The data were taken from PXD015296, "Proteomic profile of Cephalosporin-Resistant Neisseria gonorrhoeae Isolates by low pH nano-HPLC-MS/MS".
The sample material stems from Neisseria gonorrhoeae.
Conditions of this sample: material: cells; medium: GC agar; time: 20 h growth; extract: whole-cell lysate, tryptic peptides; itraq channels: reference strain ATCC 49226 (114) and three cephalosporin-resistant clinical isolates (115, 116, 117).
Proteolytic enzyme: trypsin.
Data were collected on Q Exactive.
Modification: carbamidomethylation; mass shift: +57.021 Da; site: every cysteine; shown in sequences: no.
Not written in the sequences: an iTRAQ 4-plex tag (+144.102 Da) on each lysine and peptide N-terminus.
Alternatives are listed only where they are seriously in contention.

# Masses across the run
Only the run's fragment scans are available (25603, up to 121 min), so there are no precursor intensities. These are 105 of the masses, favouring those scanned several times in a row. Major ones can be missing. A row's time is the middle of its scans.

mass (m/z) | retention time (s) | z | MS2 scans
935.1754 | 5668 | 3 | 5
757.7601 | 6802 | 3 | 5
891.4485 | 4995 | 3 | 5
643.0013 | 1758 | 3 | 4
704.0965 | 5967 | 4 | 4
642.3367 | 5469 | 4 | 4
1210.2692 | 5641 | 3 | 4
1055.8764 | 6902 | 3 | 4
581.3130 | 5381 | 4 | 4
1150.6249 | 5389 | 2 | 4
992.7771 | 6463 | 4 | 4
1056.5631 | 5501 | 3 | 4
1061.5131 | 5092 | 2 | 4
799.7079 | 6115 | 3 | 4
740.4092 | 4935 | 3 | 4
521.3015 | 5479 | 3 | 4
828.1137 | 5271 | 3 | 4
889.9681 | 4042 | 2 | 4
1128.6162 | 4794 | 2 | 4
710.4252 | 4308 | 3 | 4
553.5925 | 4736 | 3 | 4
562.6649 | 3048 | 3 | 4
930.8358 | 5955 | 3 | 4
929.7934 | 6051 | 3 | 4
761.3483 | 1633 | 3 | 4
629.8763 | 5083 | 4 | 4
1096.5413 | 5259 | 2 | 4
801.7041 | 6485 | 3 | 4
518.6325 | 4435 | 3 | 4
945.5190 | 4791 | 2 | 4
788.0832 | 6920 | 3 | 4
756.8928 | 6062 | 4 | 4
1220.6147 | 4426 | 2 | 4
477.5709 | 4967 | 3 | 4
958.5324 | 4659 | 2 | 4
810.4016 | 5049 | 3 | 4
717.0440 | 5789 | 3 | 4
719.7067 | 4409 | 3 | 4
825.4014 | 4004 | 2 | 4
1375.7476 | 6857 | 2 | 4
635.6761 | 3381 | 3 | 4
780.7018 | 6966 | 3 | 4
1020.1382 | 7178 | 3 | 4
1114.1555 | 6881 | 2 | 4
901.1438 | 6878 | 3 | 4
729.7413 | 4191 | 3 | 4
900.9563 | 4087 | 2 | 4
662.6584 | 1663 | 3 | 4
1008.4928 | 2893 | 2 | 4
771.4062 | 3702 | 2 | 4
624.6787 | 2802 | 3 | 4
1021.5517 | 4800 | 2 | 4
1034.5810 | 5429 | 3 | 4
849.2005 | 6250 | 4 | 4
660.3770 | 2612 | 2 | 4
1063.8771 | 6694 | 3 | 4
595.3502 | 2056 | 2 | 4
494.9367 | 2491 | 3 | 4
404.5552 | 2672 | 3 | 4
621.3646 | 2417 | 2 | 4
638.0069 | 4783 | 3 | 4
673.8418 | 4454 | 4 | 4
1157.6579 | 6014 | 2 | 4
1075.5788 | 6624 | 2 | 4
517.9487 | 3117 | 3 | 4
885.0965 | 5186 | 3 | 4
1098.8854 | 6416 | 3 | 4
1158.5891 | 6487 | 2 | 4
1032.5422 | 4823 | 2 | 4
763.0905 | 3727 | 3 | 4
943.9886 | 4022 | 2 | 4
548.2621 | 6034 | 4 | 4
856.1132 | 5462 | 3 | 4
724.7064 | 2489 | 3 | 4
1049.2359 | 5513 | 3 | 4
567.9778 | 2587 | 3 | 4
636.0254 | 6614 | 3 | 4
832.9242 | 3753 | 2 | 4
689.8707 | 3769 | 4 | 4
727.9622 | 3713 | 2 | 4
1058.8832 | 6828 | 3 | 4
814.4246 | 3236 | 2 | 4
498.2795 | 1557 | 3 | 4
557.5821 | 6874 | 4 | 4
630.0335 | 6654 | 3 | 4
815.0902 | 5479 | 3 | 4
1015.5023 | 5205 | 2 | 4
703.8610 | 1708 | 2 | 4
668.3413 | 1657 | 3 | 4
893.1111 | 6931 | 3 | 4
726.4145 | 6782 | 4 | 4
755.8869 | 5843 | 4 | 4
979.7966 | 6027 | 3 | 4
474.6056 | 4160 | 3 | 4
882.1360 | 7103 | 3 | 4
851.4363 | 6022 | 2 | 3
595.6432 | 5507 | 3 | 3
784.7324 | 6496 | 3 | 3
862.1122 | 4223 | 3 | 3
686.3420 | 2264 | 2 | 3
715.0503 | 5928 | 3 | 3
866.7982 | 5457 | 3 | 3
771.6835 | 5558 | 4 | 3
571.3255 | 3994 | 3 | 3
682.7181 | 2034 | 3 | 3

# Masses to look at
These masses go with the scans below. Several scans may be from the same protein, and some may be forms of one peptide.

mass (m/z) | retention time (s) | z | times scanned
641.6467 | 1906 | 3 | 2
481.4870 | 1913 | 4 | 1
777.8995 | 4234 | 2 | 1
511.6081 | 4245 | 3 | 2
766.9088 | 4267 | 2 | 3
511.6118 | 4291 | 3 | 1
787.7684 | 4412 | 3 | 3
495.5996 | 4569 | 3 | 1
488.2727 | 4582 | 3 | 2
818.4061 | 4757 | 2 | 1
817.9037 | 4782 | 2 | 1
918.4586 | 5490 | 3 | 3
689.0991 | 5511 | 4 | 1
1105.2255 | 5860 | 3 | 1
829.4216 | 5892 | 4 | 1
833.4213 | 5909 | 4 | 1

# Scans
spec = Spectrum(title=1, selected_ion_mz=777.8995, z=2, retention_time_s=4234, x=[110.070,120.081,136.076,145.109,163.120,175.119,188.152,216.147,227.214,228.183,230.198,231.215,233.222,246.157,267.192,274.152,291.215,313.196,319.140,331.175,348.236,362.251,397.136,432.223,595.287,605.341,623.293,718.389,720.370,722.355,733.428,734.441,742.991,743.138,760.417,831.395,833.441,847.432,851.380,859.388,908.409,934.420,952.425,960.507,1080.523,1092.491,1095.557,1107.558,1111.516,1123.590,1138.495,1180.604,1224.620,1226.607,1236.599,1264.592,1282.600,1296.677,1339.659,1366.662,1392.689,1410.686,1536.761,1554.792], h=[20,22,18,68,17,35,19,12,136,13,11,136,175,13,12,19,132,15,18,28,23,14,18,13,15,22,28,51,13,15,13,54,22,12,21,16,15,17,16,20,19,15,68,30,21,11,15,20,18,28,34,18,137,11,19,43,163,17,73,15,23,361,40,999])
Proposed peptide: ADTYIEYLEK with a sodium ion in place of a proton (+21.982 Da) (unlocalised) (90%)
Source protein: Coproporphyrinogen-III oxidase (hemN, A0AAX2C3N2)
Peak labels:
291.215 → y1
847.432 → y5
960.507 → y6
1123.590 → y7
1224.620 → y8
1339.659 → y9
216.147 → b1
331.175 → b2
432.223 → b3
595.287 → b4
859.388 → b6
1264.592 → b9
188.152 → a1
1236.599 → a9
1554.792 → parent
136.076 → imm(Y)
145.109 → whole tag

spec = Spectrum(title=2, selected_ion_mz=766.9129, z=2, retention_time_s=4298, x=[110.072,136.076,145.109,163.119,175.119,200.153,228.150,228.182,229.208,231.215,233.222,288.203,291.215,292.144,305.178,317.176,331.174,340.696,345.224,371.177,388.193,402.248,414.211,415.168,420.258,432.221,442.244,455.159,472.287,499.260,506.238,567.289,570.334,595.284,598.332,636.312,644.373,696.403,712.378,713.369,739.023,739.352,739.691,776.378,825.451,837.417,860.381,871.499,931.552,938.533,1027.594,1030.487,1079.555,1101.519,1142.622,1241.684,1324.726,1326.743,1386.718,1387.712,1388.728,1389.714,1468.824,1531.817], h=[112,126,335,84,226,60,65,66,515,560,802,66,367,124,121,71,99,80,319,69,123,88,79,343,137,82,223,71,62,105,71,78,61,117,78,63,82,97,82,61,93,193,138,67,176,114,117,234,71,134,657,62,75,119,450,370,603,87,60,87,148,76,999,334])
Against scan 1, this peptide measures about 21.97 Da lighter. The peaks in common include that scan's b2, b3, b4 and y1. Moved by the same mass: scan 1's b6 to 837.417, y5 to 825.451, y6 to 938.533.
Proposed peptide: ADTYIEYLEK (90%)
Source protein: Coproporphyrinogen-III oxidase (hemN, A0AAX2C3N2)
Peak labels:
291.215 → y1
420.258 → y2
696.403 → y4
825.451 → y5
938.533 → y6
331.174 → b2
432.221 → b3
595.284 → b4
837.417 → b6
402.248 → y2-H2O
414.211 → b3-H2O
567.289 → a4
136.076 → imm(Y)
145.109 → whole tag

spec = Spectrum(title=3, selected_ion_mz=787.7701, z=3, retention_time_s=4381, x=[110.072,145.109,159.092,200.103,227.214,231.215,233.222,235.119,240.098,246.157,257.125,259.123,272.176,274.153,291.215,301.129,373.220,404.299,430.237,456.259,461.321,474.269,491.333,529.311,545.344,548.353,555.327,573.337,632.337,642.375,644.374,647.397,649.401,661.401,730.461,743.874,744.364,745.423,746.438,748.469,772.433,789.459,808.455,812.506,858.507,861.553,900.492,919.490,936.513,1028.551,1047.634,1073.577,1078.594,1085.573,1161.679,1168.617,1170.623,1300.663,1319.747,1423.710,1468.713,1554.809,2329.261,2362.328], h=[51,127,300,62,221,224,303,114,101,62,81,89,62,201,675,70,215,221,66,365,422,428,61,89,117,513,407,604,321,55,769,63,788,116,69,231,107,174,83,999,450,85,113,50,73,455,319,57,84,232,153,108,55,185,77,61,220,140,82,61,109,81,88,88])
Proposed peptide: SVSVDLIYGLPHQTSESIK (99%)
Source protein: Coproporphyrinogen-III oxidase (hemN, A0AAX2C3N2)
Peak labels:
291.215 → y1
404.299 → y2
491.333 → y3
808.455 → y6
936.513 → y7
1073.577 → y8
1170.623 → y9
632.337 → b5
745.423 → b6
858.507 → b7
1078.594 → b9
919.490 → y7-NH3
110.072 → imm(H)
145.109 → whole tag

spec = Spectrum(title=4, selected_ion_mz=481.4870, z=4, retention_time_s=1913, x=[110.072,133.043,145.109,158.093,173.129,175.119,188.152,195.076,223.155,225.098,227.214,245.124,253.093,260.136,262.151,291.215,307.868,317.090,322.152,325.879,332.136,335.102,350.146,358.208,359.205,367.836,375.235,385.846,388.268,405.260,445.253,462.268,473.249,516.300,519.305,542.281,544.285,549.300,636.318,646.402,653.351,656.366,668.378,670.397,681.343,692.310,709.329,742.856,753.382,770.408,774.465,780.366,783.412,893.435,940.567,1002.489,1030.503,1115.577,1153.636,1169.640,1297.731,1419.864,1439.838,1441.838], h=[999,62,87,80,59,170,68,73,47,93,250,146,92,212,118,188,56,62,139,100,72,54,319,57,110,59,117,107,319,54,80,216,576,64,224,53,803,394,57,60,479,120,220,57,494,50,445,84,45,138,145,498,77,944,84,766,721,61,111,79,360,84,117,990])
Proposed peptide: DVNAHPDHIACSSLSR (99%)
Source protein: GAF-domain containing protein (msrC, A0AB74E9Q6)
Peak labels:
175.119 → y1
262.151 → y2
375.235 → y3
462.268 → y4
549.300 → y5
709.329 → y6
780.366 → y7
1030.503 → y9
260.136 → b1
359.205 → b2
473.249 → b3
544.285 → b4
681.343 → b5
158.093 → y1-NH3
245.124 → y2-NH3
358.208 → y3-NH3
692.310 → y6-NH3
445.253 → a3
653.351 → a5
225.098 → DH-CO internal
253.093 → DH internal
317.090 → CSS-H2O internal
335.102 → CSS internal
350.146 → HPD internal
110.072 → imm(H)
133.043 → imm(C(cam))
145.109 → whole tag
Probable co-eluting peptide: FLNHNPANPK (3+), giving y1 291.215, y2 388.268, b2 405.260, b3 519.305, b4 656.366, y5 670.397, b5 770.408

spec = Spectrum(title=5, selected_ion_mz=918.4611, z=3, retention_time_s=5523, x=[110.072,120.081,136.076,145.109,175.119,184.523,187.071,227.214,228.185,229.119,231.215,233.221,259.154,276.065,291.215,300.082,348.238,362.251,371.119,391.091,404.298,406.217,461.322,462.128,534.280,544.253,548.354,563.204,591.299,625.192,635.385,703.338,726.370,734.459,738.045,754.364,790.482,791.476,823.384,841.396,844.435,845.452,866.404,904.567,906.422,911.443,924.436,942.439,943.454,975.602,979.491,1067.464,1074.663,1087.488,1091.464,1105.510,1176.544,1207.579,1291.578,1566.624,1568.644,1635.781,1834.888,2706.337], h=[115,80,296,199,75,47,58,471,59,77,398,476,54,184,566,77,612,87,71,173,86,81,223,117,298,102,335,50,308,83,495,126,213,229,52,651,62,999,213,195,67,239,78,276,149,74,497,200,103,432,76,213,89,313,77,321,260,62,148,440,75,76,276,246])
Proposed peptide: NFQGYSTYADCDLVAIGVSSIGK (99%)
Source protein: Coproporphyrinogen-III oxidase (hemN, A0AAX2C3N2)
Peak labels:
291.215 → y1
348.238 → y2
461.322 → y3
548.354 → y4
635.385 → y5
734.459 → y6
791.476 → y7
904.567 → y8
975.602 → y9
1074.663 → y10
259.154 → b1
406.217 → b2
534.280 → b3
591.299 → b4
754.364 → b5
841.396 → b6
942.439 → b7
1105.510 → b8
1176.544 → b9
1291.578 → b10
1566.624 → b12
823.384 → b6-H2O
924.436 → b7-H2O
1087.488 → b8-H2O
726.370 → a5
187.071 → AD internal
229.119 → DL internal
276.065 → DC internal
391.091 → DCD internal
462.128 → ADCD internal
120.081 → imm(F)
136.076 → imm(Y)
145.109 → whole tag

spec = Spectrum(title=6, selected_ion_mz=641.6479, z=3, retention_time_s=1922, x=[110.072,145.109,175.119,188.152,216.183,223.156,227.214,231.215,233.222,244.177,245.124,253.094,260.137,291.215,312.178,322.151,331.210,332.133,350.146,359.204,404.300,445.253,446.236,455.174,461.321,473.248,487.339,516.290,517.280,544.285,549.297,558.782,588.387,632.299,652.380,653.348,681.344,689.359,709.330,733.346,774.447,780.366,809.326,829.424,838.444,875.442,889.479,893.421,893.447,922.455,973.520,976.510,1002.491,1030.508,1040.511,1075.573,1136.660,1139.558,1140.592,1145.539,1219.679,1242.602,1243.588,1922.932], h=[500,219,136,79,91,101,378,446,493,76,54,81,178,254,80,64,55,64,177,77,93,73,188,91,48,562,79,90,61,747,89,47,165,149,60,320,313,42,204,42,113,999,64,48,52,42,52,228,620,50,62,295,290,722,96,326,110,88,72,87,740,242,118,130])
The same neutral mass as scan 4, at another charge and at about the same time. Shared peaks include that scan's b3, b4, b5, y1, y5, y6, y7 and y9.
Proposed peptide: DVNAHPDHIACSSLSR (99%)
Source protein: GAF-domain containing protein (msrC, A0AB74E9Q6)
Peak labels:
175.119 → y1
549.297 → y5
709.330 → y6
780.366 → y7
893.447 → y8
1030.508 → y9
1145.539 → y10
1242.602 → y11
260.137 → b1
359.204 → b2
473.248 → b3
544.285 → b4
681.344 → b5
893.421 → b7
245.124 → y2-NH3
875.442 → y8-H2O
331.210 → a2
445.253 → a3
516.290 → a4
653.348 → a5
1922.932 → parent
253.094 → DH internal
350.146 → HPD internal
110.072 → imm(H)
145.109 → whole tag
Probable co-eluting peptide: VSDADTM(+15.99)LK (2+), giving y1 291.215, y2 404.300, b3 446.236, b5 632.299, y4 652.380, b6 733.346, y6 838.444, y8 1040.511

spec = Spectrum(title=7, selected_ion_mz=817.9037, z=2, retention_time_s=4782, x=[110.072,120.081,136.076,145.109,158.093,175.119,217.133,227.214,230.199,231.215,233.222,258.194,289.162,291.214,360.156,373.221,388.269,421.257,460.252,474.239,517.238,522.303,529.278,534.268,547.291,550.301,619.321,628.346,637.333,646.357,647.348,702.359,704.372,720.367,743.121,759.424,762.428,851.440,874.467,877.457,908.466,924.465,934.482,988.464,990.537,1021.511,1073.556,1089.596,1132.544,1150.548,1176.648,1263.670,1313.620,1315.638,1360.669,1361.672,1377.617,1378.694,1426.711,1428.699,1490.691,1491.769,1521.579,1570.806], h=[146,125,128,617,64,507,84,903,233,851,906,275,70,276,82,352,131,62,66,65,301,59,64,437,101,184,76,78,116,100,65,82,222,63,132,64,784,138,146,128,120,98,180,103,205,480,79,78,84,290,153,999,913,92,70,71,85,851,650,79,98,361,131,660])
Proposed peptide: IYESM(+15.99)FGIPFDR (99%)
Source protein: Coproporphyrinogen-III oxidase (hemN, A0AAX2C3N2)
Peak labels:
175.119 → y1
534.268 → y4
647.348 → y5
704.372 → y6
851.440 → y7
1377.617 → y11
258.194 → b1
421.257 → b2
550.301 → b3
637.333 → b4
988.464 → b7
158.093 → y1-NH3
517.238 → y4-NH3
934.482 → y8-CH4SO
1021.511 → y9-CH4SO
1150.548 → y10-CH4SO
1313.620 → y11-CH4SO
619.321 → b4-H2O
720.367 → b5-CH4SO
924.465 → b7-CH4SO
230.199 → a1
522.303 → a3
120.081 → imm(F)
136.076 → imm(Y)
145.109 → whole tag
Probable co-eluting peptide: IDSSVIDAQVAAFR (2+), giving b2 373.221, b3 460.252, b5 646.357, y7 762.428, b7 874.467, y8 877.457, y9 990.537, b9 1073.556, y12 1263.670, y13 1378.694

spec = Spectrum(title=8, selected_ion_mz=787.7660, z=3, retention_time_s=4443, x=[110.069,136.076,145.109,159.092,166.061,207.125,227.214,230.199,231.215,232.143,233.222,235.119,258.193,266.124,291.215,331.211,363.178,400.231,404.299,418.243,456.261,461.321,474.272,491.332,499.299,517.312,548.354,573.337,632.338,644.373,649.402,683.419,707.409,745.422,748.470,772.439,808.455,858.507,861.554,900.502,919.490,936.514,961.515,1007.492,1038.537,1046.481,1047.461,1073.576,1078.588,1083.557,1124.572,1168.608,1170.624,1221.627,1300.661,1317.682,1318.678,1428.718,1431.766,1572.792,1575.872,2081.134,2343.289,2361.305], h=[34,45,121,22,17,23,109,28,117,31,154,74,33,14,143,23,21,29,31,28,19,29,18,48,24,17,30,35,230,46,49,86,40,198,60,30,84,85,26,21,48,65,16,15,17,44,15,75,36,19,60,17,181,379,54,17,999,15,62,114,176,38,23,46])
The same precursor as scan 3. Recurring here: that scan's b9, y1, y2, y3, y6, y7, y8 and y9.
Proposed peptide: SVSVDLIYGLPHQTSESIK (99%)
Source protein: Coproporphyrinogen-III oxidase (hemN, A0AAX2C3N2)
Peak labels:
291.215 → y1
404.299 → y2
491.332 → y3
707.409 → y5
808.455 → y6
936.514 → y7
1073.576 → y8
1170.624 → y9
232.143 → b1
331.211 → b2
418.243 → b3
517.312 → b4
632.338 → b5
745.422 → b6
858.507 → b7
1078.588 → b9
919.490 → y7-NH3
400.231 → b3-H2O
499.299 → b4-H2O
2361.305 → parent
363.178 → PHQ internal
110.069 → imm(H)
136.076 → imm(Y)
145.109 → whole tag

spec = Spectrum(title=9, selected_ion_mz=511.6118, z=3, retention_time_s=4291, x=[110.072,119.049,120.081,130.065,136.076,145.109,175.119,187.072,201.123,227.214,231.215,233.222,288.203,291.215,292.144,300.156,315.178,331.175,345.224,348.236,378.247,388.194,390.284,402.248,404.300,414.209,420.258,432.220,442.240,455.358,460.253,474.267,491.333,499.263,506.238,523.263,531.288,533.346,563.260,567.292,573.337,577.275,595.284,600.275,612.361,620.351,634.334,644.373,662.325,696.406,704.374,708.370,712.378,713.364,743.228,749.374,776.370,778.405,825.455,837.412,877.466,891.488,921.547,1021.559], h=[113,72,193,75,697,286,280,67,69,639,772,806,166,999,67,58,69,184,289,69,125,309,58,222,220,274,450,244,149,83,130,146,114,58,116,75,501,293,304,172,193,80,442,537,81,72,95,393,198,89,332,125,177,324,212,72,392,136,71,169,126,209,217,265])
Same neutral mass as scan 2, at another charge and at about the same time. Recurring here: that scan's b2, b3, b4, b6, y1, y2, y4 and y5.
Proposed peptide: ADTYIEYLEK (90%)
Source protein: Coproporphyrinogen-III oxidase (hemN, A0AAX2C3N2)
Peak labels:
291.215 → y1
420.258 → y2
533.346 → y3
696.406 → y4
825.455 → y5
331.175 → b2
432.220 → b3
595.284 → b4
708.370 → b5
837.412 → b6
402.248 → y2-H2O
414.209 → b3-H2O
577.275 → b4-H2O
567.292 → a4
136.076 → imm(Y)
145.109 → whole tag

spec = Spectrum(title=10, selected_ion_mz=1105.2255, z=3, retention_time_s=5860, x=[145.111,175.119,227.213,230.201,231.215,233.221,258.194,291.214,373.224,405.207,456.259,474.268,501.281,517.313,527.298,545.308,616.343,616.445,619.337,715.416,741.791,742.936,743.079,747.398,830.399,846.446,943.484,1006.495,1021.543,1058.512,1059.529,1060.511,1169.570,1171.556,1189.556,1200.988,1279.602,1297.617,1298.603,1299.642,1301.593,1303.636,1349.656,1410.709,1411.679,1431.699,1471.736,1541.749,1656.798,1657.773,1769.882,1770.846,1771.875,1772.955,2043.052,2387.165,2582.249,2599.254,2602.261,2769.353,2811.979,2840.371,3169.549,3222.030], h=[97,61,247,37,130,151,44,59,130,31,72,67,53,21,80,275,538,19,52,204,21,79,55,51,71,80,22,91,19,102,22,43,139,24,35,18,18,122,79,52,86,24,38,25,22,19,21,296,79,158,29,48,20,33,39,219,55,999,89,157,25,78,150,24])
Proposed peptide: IDTAAVPDSEEKLDMLQYCVQTLTER (99%)
Source protein: Coproporphyrinogen-III oxidase (hemN, A0AAX2C3N2)
Peak labels:
175.119 → y1
405.207 → y3
619.337 → y5
747.398 → y6
1006.495 → y8
1169.570 → y9
1297.617 → y10
1410.709 → y11
1541.749 → y12
1656.798 → y13
1769.882 → y14
1021.543 → y15 2+
2387.165 → y18
2599.254 → y20
1349.656 → y21 2+
2769.353 → y22
2840.371 → y23
258.194 → b1
373.224 → b2
474.268 → b3
545.308 → b4
616.343 → b5
715.416 → b6
1279.602 → y10-H2O
2582.249 → y20-NH3
1411.679 → y23-H2O 2+
456.259 → b3-H2O
527.298 → b4-H2O
943.484 → b15-H2O 2+
230.201 → a1
517.313 → a4
830.399 → PDSEEK internal
145.111 → whole tag

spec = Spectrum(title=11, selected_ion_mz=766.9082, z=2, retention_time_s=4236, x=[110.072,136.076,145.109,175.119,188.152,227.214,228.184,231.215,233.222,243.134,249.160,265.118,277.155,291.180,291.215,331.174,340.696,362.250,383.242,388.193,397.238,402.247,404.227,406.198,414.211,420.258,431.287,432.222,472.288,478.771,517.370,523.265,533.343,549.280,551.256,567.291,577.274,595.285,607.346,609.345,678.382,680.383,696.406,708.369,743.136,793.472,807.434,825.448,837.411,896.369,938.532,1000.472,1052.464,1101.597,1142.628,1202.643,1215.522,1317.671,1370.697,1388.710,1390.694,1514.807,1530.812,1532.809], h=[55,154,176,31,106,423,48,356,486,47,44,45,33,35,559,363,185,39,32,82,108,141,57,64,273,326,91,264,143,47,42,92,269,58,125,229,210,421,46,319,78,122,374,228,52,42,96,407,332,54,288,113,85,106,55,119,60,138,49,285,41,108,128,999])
The same precursor as scan 2. The peaks in common include that scan's b3, b4, b6, y1, y2, y4, y5 and y6.
Proposed peptide: ADTYIEYLEK (99%)
Source protein: Coproporphyrinogen-III oxidase (hemN, A0AAX2C3N2)
Peak labels:
291.215 → y1
420.258 → y2
533.343 → y3
696.406 → y4
825.448 → y5
938.532 → y6
1101.597 → y7
1202.643 → y8
1317.671 → y9
331.174 → b2
432.222 → b3
595.285 → b4
708.369 → b5
837.411 → b6
1000.472 → b7
402.247 → y2-H2O
807.434 → y5-H2O
414.211 → b3-H2O
577.274 → b4-H2O
188.152 → a1
404.227 → a3
567.291 → a4
1532.809 → parent
243.134 → IE internal
249.160 → YI-CO internal
265.118 → TY internal
277.155 → YI internal
406.198 → YIE internal
136.076 → imm(Y)
145.109 → whole tag

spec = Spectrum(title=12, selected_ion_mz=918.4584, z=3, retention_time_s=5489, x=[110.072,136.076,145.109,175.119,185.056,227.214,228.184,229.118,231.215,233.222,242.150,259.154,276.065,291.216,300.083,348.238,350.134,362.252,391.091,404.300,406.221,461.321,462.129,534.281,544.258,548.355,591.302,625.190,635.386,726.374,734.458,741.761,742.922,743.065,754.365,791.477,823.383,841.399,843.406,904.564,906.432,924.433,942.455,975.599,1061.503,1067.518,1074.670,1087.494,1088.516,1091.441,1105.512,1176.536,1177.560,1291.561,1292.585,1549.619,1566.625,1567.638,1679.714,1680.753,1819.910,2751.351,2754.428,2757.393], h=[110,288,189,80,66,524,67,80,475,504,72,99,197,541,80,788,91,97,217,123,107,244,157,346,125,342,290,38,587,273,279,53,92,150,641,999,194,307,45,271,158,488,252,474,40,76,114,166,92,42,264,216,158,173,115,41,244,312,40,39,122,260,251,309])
Same precursor as scan 5. Recurring here: that scan's y3, y4, y5, y6, y7, y8, y9 and y10.
Proposed peptide: NFQGYSTYADCDLVAIGVSSIGK (99%)
Source protein: Coproporphyrinogen-III oxidase (hemN, A0AAX2C3N2)
Peak labels:
291.216 → y1
348.238 → y2
461.321 → y3
548.355 → y4
635.386 → y5
734.458 → y6
791.477 → y7
904.564 → y8
975.599 → y9
1074.670 → y10
259.154 → b1
406.221 → b2
534.281 → b3
591.302 → b4
754.365 → b5
841.399 → b6
942.455 → b7
1105.512 → b8
1176.536 → b9
1291.561 → b10
1566.625 → b12
1679.714 → b13
823.383 → b6-H2O
924.433 → b7-H2O
1087.494 → b8-H2O
1549.619 → b12-NH3
726.374 → a5
229.118 → DL internal
242.150 → AIG internal
276.065 → DC internal
350.134 → YAD internal
391.091 → DCD internal
462.129 → ADCD internal
136.076 → imm(Y)
145.109 → whole tag
1567.638 → b12 13C

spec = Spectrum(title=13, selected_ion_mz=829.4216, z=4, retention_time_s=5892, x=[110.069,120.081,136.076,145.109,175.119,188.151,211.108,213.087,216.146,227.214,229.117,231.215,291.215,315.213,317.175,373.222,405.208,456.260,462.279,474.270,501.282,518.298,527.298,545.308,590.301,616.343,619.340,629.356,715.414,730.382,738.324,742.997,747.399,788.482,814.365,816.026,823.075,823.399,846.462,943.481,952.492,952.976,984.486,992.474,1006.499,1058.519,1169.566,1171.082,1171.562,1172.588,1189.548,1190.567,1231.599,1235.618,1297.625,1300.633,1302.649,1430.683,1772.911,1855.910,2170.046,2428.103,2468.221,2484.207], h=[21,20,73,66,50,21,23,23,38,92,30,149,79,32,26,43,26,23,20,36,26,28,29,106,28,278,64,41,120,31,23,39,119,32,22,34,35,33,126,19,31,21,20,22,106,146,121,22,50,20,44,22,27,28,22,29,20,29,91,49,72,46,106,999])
Proposed peptide: IDTAAVPDSEEKLDMLQYCVQTLTER selected as M+1 (99%)
Source protein: Coproporphyrinogen-III oxidase (hemN, A0AAX2C3N2)
Peak labels:
175.119 → y1
405.208 → y3
518.298 → y4
619.340 → y5
747.399 → y6
846.462 → y7
1006.499 → y8
1169.566 → y9
1297.625 → y10
373.222 → b2
474.270 → b3
545.308 → b4
616.343 → b5
715.414 → b6
1772.911 → b14
952.492 → b15 2+
2468.221 → b19
730.382 → y6-NH3
2484.207 → y19-H2O
456.260 → b3-H2O
527.298 → b4-H2O
943.481 → b15-H2O 2+
213.087 → PD internal
229.117 → LD internal
136.076 → imm(Y)
145.109 → whole tag

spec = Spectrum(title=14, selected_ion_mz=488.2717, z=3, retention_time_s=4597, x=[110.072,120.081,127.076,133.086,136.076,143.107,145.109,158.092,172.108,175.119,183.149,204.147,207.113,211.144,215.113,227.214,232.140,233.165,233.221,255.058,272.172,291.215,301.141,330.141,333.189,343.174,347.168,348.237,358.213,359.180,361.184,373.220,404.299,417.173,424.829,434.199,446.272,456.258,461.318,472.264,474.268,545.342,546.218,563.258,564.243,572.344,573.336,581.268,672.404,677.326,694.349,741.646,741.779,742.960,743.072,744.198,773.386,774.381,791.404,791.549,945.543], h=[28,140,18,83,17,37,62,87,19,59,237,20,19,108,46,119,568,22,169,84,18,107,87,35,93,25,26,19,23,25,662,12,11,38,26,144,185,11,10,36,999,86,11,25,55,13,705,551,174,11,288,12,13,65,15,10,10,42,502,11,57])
Proposed peptide: SEIVVPLFSDGR (99%)
Source protein: GAF-domain containing protein (msrC, A0AB74E9Q6)
Peak labels:
175.119 → y1
347.168 → y3
434.199 → y4
581.268 → y5
694.349 → y6
791.404 → y7
232.140 → b1
361.184 → b2
474.268 → b3
573.336 → b4
672.404 → b5
158.092 → y1-NH3
215.113 → y2-NH3
330.141 → y3-NH3
417.173 → y4-NH3
563.258 → y5-H2O
564.243 → y5-NH3
677.326 → y6-NH3
773.386 → y7-H2O
774.381 → y7-NH3
343.174 → b2-H2O
456.258 → b3-H2O
204.147 → a1
333.189 → a2
446.272 → a3
545.342 → a4
183.149 → PL-CO internal
211.144 → PL internal
358.213 → PLF internal
120.081 → imm(F)
145.109 → whole tag

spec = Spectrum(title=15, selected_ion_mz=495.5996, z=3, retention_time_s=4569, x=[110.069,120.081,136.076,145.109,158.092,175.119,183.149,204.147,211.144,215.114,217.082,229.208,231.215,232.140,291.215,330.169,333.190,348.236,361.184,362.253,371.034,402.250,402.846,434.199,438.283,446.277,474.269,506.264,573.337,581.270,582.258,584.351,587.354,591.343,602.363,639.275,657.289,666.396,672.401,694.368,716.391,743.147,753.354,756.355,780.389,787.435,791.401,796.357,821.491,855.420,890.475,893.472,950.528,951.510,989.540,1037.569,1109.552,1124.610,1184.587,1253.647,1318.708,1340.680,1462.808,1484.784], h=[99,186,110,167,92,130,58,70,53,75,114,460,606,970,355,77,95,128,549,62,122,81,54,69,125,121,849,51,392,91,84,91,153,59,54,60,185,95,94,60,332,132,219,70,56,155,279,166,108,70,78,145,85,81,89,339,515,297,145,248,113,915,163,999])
Proposed peptide: unassigned

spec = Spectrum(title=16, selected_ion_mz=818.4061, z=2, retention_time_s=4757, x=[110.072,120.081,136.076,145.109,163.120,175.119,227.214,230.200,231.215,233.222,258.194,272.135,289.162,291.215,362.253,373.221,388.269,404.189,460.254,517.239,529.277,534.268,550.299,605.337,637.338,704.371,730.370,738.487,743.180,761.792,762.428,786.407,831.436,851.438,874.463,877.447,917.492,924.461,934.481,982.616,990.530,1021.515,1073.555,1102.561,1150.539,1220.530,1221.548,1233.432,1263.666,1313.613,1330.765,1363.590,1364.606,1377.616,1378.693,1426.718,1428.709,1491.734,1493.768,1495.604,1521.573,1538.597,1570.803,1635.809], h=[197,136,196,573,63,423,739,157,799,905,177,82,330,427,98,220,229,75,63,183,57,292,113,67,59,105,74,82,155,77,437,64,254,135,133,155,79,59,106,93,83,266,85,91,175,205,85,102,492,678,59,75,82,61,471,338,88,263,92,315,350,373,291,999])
Proposed peptide: IYESM(+15.99)FGIPFDR selected as M+1 (90%)
Source protein: Coproporphyrinogen-III oxidase (hemN, A0AAX2C3N2)
Peak labels:
175.119 → y1
534.268 → y4
704.371 → y6
851.438 → y7
1377.616 → y11
258.194 → b1
550.299 → b3
637.338 → b4
272.135 → y2-H2O
517.239 → y4-NH3
934.481 → y8-CH4SO
1021.515 → y9-CH4SO
1313.613 → y11-CH4SO
924.461 → b7-CH4SO
230.200 → a1
120.081 → imm(F)
136.076 → imm(Y)
145.109 → whole tag

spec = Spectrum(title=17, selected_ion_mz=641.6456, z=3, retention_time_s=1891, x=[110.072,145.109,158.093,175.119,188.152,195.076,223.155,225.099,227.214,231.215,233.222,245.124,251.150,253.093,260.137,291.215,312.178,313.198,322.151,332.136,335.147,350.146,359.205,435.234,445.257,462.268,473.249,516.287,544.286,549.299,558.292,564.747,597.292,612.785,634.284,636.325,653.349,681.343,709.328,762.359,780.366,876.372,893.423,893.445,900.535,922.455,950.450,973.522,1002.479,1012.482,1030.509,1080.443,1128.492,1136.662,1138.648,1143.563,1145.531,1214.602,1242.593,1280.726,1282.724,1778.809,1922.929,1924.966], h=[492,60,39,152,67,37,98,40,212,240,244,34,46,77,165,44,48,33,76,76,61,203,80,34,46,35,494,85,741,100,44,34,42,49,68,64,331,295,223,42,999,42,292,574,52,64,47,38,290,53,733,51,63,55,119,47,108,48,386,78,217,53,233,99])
The same neutral mass as scan 4, at another charge and at about the same time. Shared peaks include that scan's b4, b5, y1, y4, y5, y6, y7 and y9.
Proposed peptide: DVNAHPDHIACSSLSR (99%)
Source protein: GAF-domain containing protein (msrC, A0AB74E9Q6)
Peak labels:
175.119 → y1
462.268 → y4
549.299 → y5
709.328 → y6
780.366 → y7
893.445 → y8
1030.509 → y9
1145.531 → y10
1242.593 → y11
260.137 → b1
359.205 → b2
473.249 → b3
544.286 → b4
681.343 → b5
893.423 → b7
1143.563 → b9
1214.602 → b10
158.093 → y1-NH3
245.124 → y2-NH3
762.359 → y7-H2O
1012.482 → b8-H2O
445.257 → a3
516.287 → a4
653.349 → a5
1922.929 → parent
223.155 → HI-CO internal
225.099 → DH-CO internal
251.150 → HI internal
253.093 → DH internal
350.146 → HPD internal
110.072 → imm(H)
145.109 → whole tag

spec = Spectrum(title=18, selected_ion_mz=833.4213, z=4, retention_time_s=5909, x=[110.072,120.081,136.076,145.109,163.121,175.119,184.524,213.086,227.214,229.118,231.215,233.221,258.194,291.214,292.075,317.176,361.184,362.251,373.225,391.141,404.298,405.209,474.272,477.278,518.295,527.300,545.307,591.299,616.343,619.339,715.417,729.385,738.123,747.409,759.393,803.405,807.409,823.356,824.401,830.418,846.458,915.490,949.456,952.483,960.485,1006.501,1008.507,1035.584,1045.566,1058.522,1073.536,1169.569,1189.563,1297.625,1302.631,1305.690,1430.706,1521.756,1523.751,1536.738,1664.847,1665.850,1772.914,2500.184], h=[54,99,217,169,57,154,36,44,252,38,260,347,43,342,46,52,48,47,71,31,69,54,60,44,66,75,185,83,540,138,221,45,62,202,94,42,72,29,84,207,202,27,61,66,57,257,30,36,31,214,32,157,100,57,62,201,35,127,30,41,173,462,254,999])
Proposed peptide: IDTAAVPDSEEKLDM(+15.99)LQYCVQTLTER selected as M+1 (99%)
Source protein: Coproporphyrinogen-III oxidase (hemN, A0AAX2C3N2)
Peak labels:
175.119 → y1
405.209 → y3
518.295 → y4
619.339 → y5
747.409 → y6
846.458 → y7
1006.501 → y8
1169.569 → y9
1297.625 → y10
1536.738 → y25 2+
258.194 → b1
373.225 → b2
474.272 → b3
545.307 → b4
616.343 → b5
715.417 → b6
1772.914 → b14
960.485 → b15 2+
729.385 → y6-H2O
2500.184 → y19-H2O
527.300 → b4-H2O
1008.507 → b16-NH3 2+
213.086 → PD internal
229.118 → LD internal
136.076 → imm(Y)
145.109 → whole tag

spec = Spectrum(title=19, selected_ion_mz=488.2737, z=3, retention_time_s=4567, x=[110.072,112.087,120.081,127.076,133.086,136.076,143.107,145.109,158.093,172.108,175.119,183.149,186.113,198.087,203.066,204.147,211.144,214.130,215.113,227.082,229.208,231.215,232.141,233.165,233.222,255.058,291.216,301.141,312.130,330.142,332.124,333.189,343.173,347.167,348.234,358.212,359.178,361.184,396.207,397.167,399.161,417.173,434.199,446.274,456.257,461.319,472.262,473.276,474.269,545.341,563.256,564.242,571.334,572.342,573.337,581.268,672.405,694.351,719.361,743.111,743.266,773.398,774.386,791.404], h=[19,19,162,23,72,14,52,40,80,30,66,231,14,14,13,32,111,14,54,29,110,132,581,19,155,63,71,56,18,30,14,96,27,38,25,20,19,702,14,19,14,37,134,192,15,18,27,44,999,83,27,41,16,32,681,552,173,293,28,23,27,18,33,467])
The same precursor as scan 14. Shared peaks include scan 14's b4, b5, y1, y3, y4, y5, y6 and y7.
Proposed peptide: SEIVVPLFSDGR (99%)
Source protein: GAF-domain containing protein (msrC, A0AB74E9Q6)
Peak labels:
175.119 → y1
347.167 → y3
434.199 → y4
581.268 → y5
694.351 → y6
791.404 → y7
396.207 → y7 2+
232.141 → b1
361.184 → b2
474.269 → b3
573.337 → b4
672.405 → b5
158.093 → y1-NH3
214.130 → y2-H2O
215.113 → y2-NH3
330.142 → y3-NH3
417.173 → y4-NH3
563.256 → y5-H2O
564.242 → y5-NH3
773.398 → y7-H2O
774.386 → y7-NH3
343.173 → b2-H2O
456.257 → b3-H2O
204.147 → a1
333.189 → a2
446.274 → a3
545.341 → a4
183.149 → PL-CO internal
203.066 → SD internal
211.144 → PL internal
358.212 → PLF internal
112.087 → imm(R-NH3)
120.081 → imm(F)
145.109 → whole tag

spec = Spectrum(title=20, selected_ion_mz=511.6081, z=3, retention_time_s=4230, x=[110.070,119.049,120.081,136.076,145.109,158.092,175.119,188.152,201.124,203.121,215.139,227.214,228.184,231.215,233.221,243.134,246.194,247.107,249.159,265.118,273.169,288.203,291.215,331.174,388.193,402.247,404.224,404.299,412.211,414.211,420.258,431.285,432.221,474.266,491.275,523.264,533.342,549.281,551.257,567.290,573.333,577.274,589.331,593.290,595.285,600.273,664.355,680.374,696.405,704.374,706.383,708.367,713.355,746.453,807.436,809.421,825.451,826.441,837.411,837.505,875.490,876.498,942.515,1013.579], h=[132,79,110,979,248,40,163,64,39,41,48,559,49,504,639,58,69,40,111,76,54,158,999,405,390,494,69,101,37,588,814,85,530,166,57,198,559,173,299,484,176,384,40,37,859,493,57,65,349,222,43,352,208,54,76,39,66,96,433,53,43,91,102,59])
The same neutral mass as scan 11, in a different charge state and at about the same time. The peaks in common include that scan's b4, b5, b6, y1, y2, y3, y4 and y5.
Proposed peptide: ADTYIEYLEK (99%)
Source protein: Coproporphyrinogen-III oxidase (hemN, A0AAX2C3N2)
Peak labels:
291.215 → y1
420.258 → y2
533.342 → y3
696.405 → y4
825.451 → y5
331.174 → b2
432.221 → b3
595.285 → b4
708.367 → b5
837.411 → b6
402.247 → y2-H2O
807.436 → y5-H2O
414.211 → b3-H2O
577.274 → b4-H2O
188.152 → a1
404.224 → a3
567.290 → a4
680.374 → a5
809.421 → a6
215.139 → IE-CO internal
243.134 → IE internal
247.107 → TY-H2O internal
265.118 → TY internal
136.076 → imm(Y)
145.109 → whole tag
Probable co-eluting peptide: QDPDIIMVGEIR (3+), giving y1 175.119, y2 288.203, b2 388.193, y4 474.266, y5 573.333, b4 600.273, y6 704.374, b5 713.355, b6 826.441

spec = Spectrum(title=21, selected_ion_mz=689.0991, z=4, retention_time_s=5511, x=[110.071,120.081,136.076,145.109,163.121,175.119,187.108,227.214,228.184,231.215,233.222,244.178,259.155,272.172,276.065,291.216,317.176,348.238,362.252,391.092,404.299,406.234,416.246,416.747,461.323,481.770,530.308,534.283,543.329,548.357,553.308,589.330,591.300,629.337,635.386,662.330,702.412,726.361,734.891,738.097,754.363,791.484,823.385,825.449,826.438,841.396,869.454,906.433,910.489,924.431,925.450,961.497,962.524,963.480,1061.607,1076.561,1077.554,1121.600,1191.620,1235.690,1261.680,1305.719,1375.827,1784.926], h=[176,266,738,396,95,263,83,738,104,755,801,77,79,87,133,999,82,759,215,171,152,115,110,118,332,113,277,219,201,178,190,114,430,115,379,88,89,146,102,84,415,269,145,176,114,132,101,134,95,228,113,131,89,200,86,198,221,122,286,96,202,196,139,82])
The same neutral mass as scan 5, in a different charge state and at about the same time. Recurring here: scan 5's b5, b6, y1, y2, y3, y4, y5 and y7.
Proposed peptide: NFQGYSTYADCDLVAIGVSSIGK (99%)
Source protein: Coproporphyrinogen-III oxidase (hemN, A0AAX2C3N2)
Peak labels:
291.216 → y1
348.238 → y2
461.323 → y3
548.357 → y4
635.386 → y5
791.484 → y7
259.155 → b1
534.283 → b3
591.300 → b4
754.363 → b5
841.396 → b6
823.385 → b6-H2O
924.431 → b7-H2O
391.092 → DCD internal
120.081 → imm(F)
136.076 → imm(Y)
145.109 → whole tag

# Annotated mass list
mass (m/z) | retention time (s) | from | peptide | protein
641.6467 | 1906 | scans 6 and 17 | DVNAHPDHIACSSLSR | msrC
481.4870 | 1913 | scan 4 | DVNAHPDHIACSSLSR | msrC
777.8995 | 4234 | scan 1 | ADTYIEYLEK and a sodium ion in place of a proton (+21.982 Da), position not fixed by the fragments | hemN
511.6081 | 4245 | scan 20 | ADTYIEYLEK | hemN
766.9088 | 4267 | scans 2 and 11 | ADTYIEYLEK | hemN
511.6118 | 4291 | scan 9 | ADTYIEYLEK | hemN
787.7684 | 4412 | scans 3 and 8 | SVSVDLIYGLPHQTSESIK | hemN
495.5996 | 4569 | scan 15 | unknown | -
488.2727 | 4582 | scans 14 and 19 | SEIVVPLFSDGR | msrC
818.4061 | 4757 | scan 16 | IYESM(+15.99)FGIPFDR selected as M+1 | hemN
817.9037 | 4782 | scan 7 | IYESM(+15.99)FGIPFDR | hemN
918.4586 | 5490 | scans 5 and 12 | NFQGYSTYADCDLVAIGVSSIGK | hemN
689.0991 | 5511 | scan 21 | NFQGYSTYADCDLVAIGVSSIGK | hemN
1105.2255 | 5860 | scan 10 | IDTAAVPDSEEKLDMLQYCVQTLTER | hemN
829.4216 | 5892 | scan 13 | IDTAAVPDSEEKLDMLQYCVQTLTER selected as M+1 | hemN
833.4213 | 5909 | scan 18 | IDTAAVPDSEEKLDM(+15.99)LQYCVQTLTER selected as M+1 | hemN

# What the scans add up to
- Scans 1, 2, 3, 5, 7, 8, 9, 10, 11, 12, 13, 16, 18, 20 and 21: 5 peptides of Coproporphyrinogen-III oxidase (hemN, A0AAX2C3N2). These scans cover residues 97-106, 221-239, 271-296, 325-347 and 403-414 of its 473 residues.
- Scans 4, 6, 14, 17 and 19: 2 peptides of GAF-domain containing protein (msrC, A0AB74E9Q6). These scans cover residues 99-126 of its 167 residues.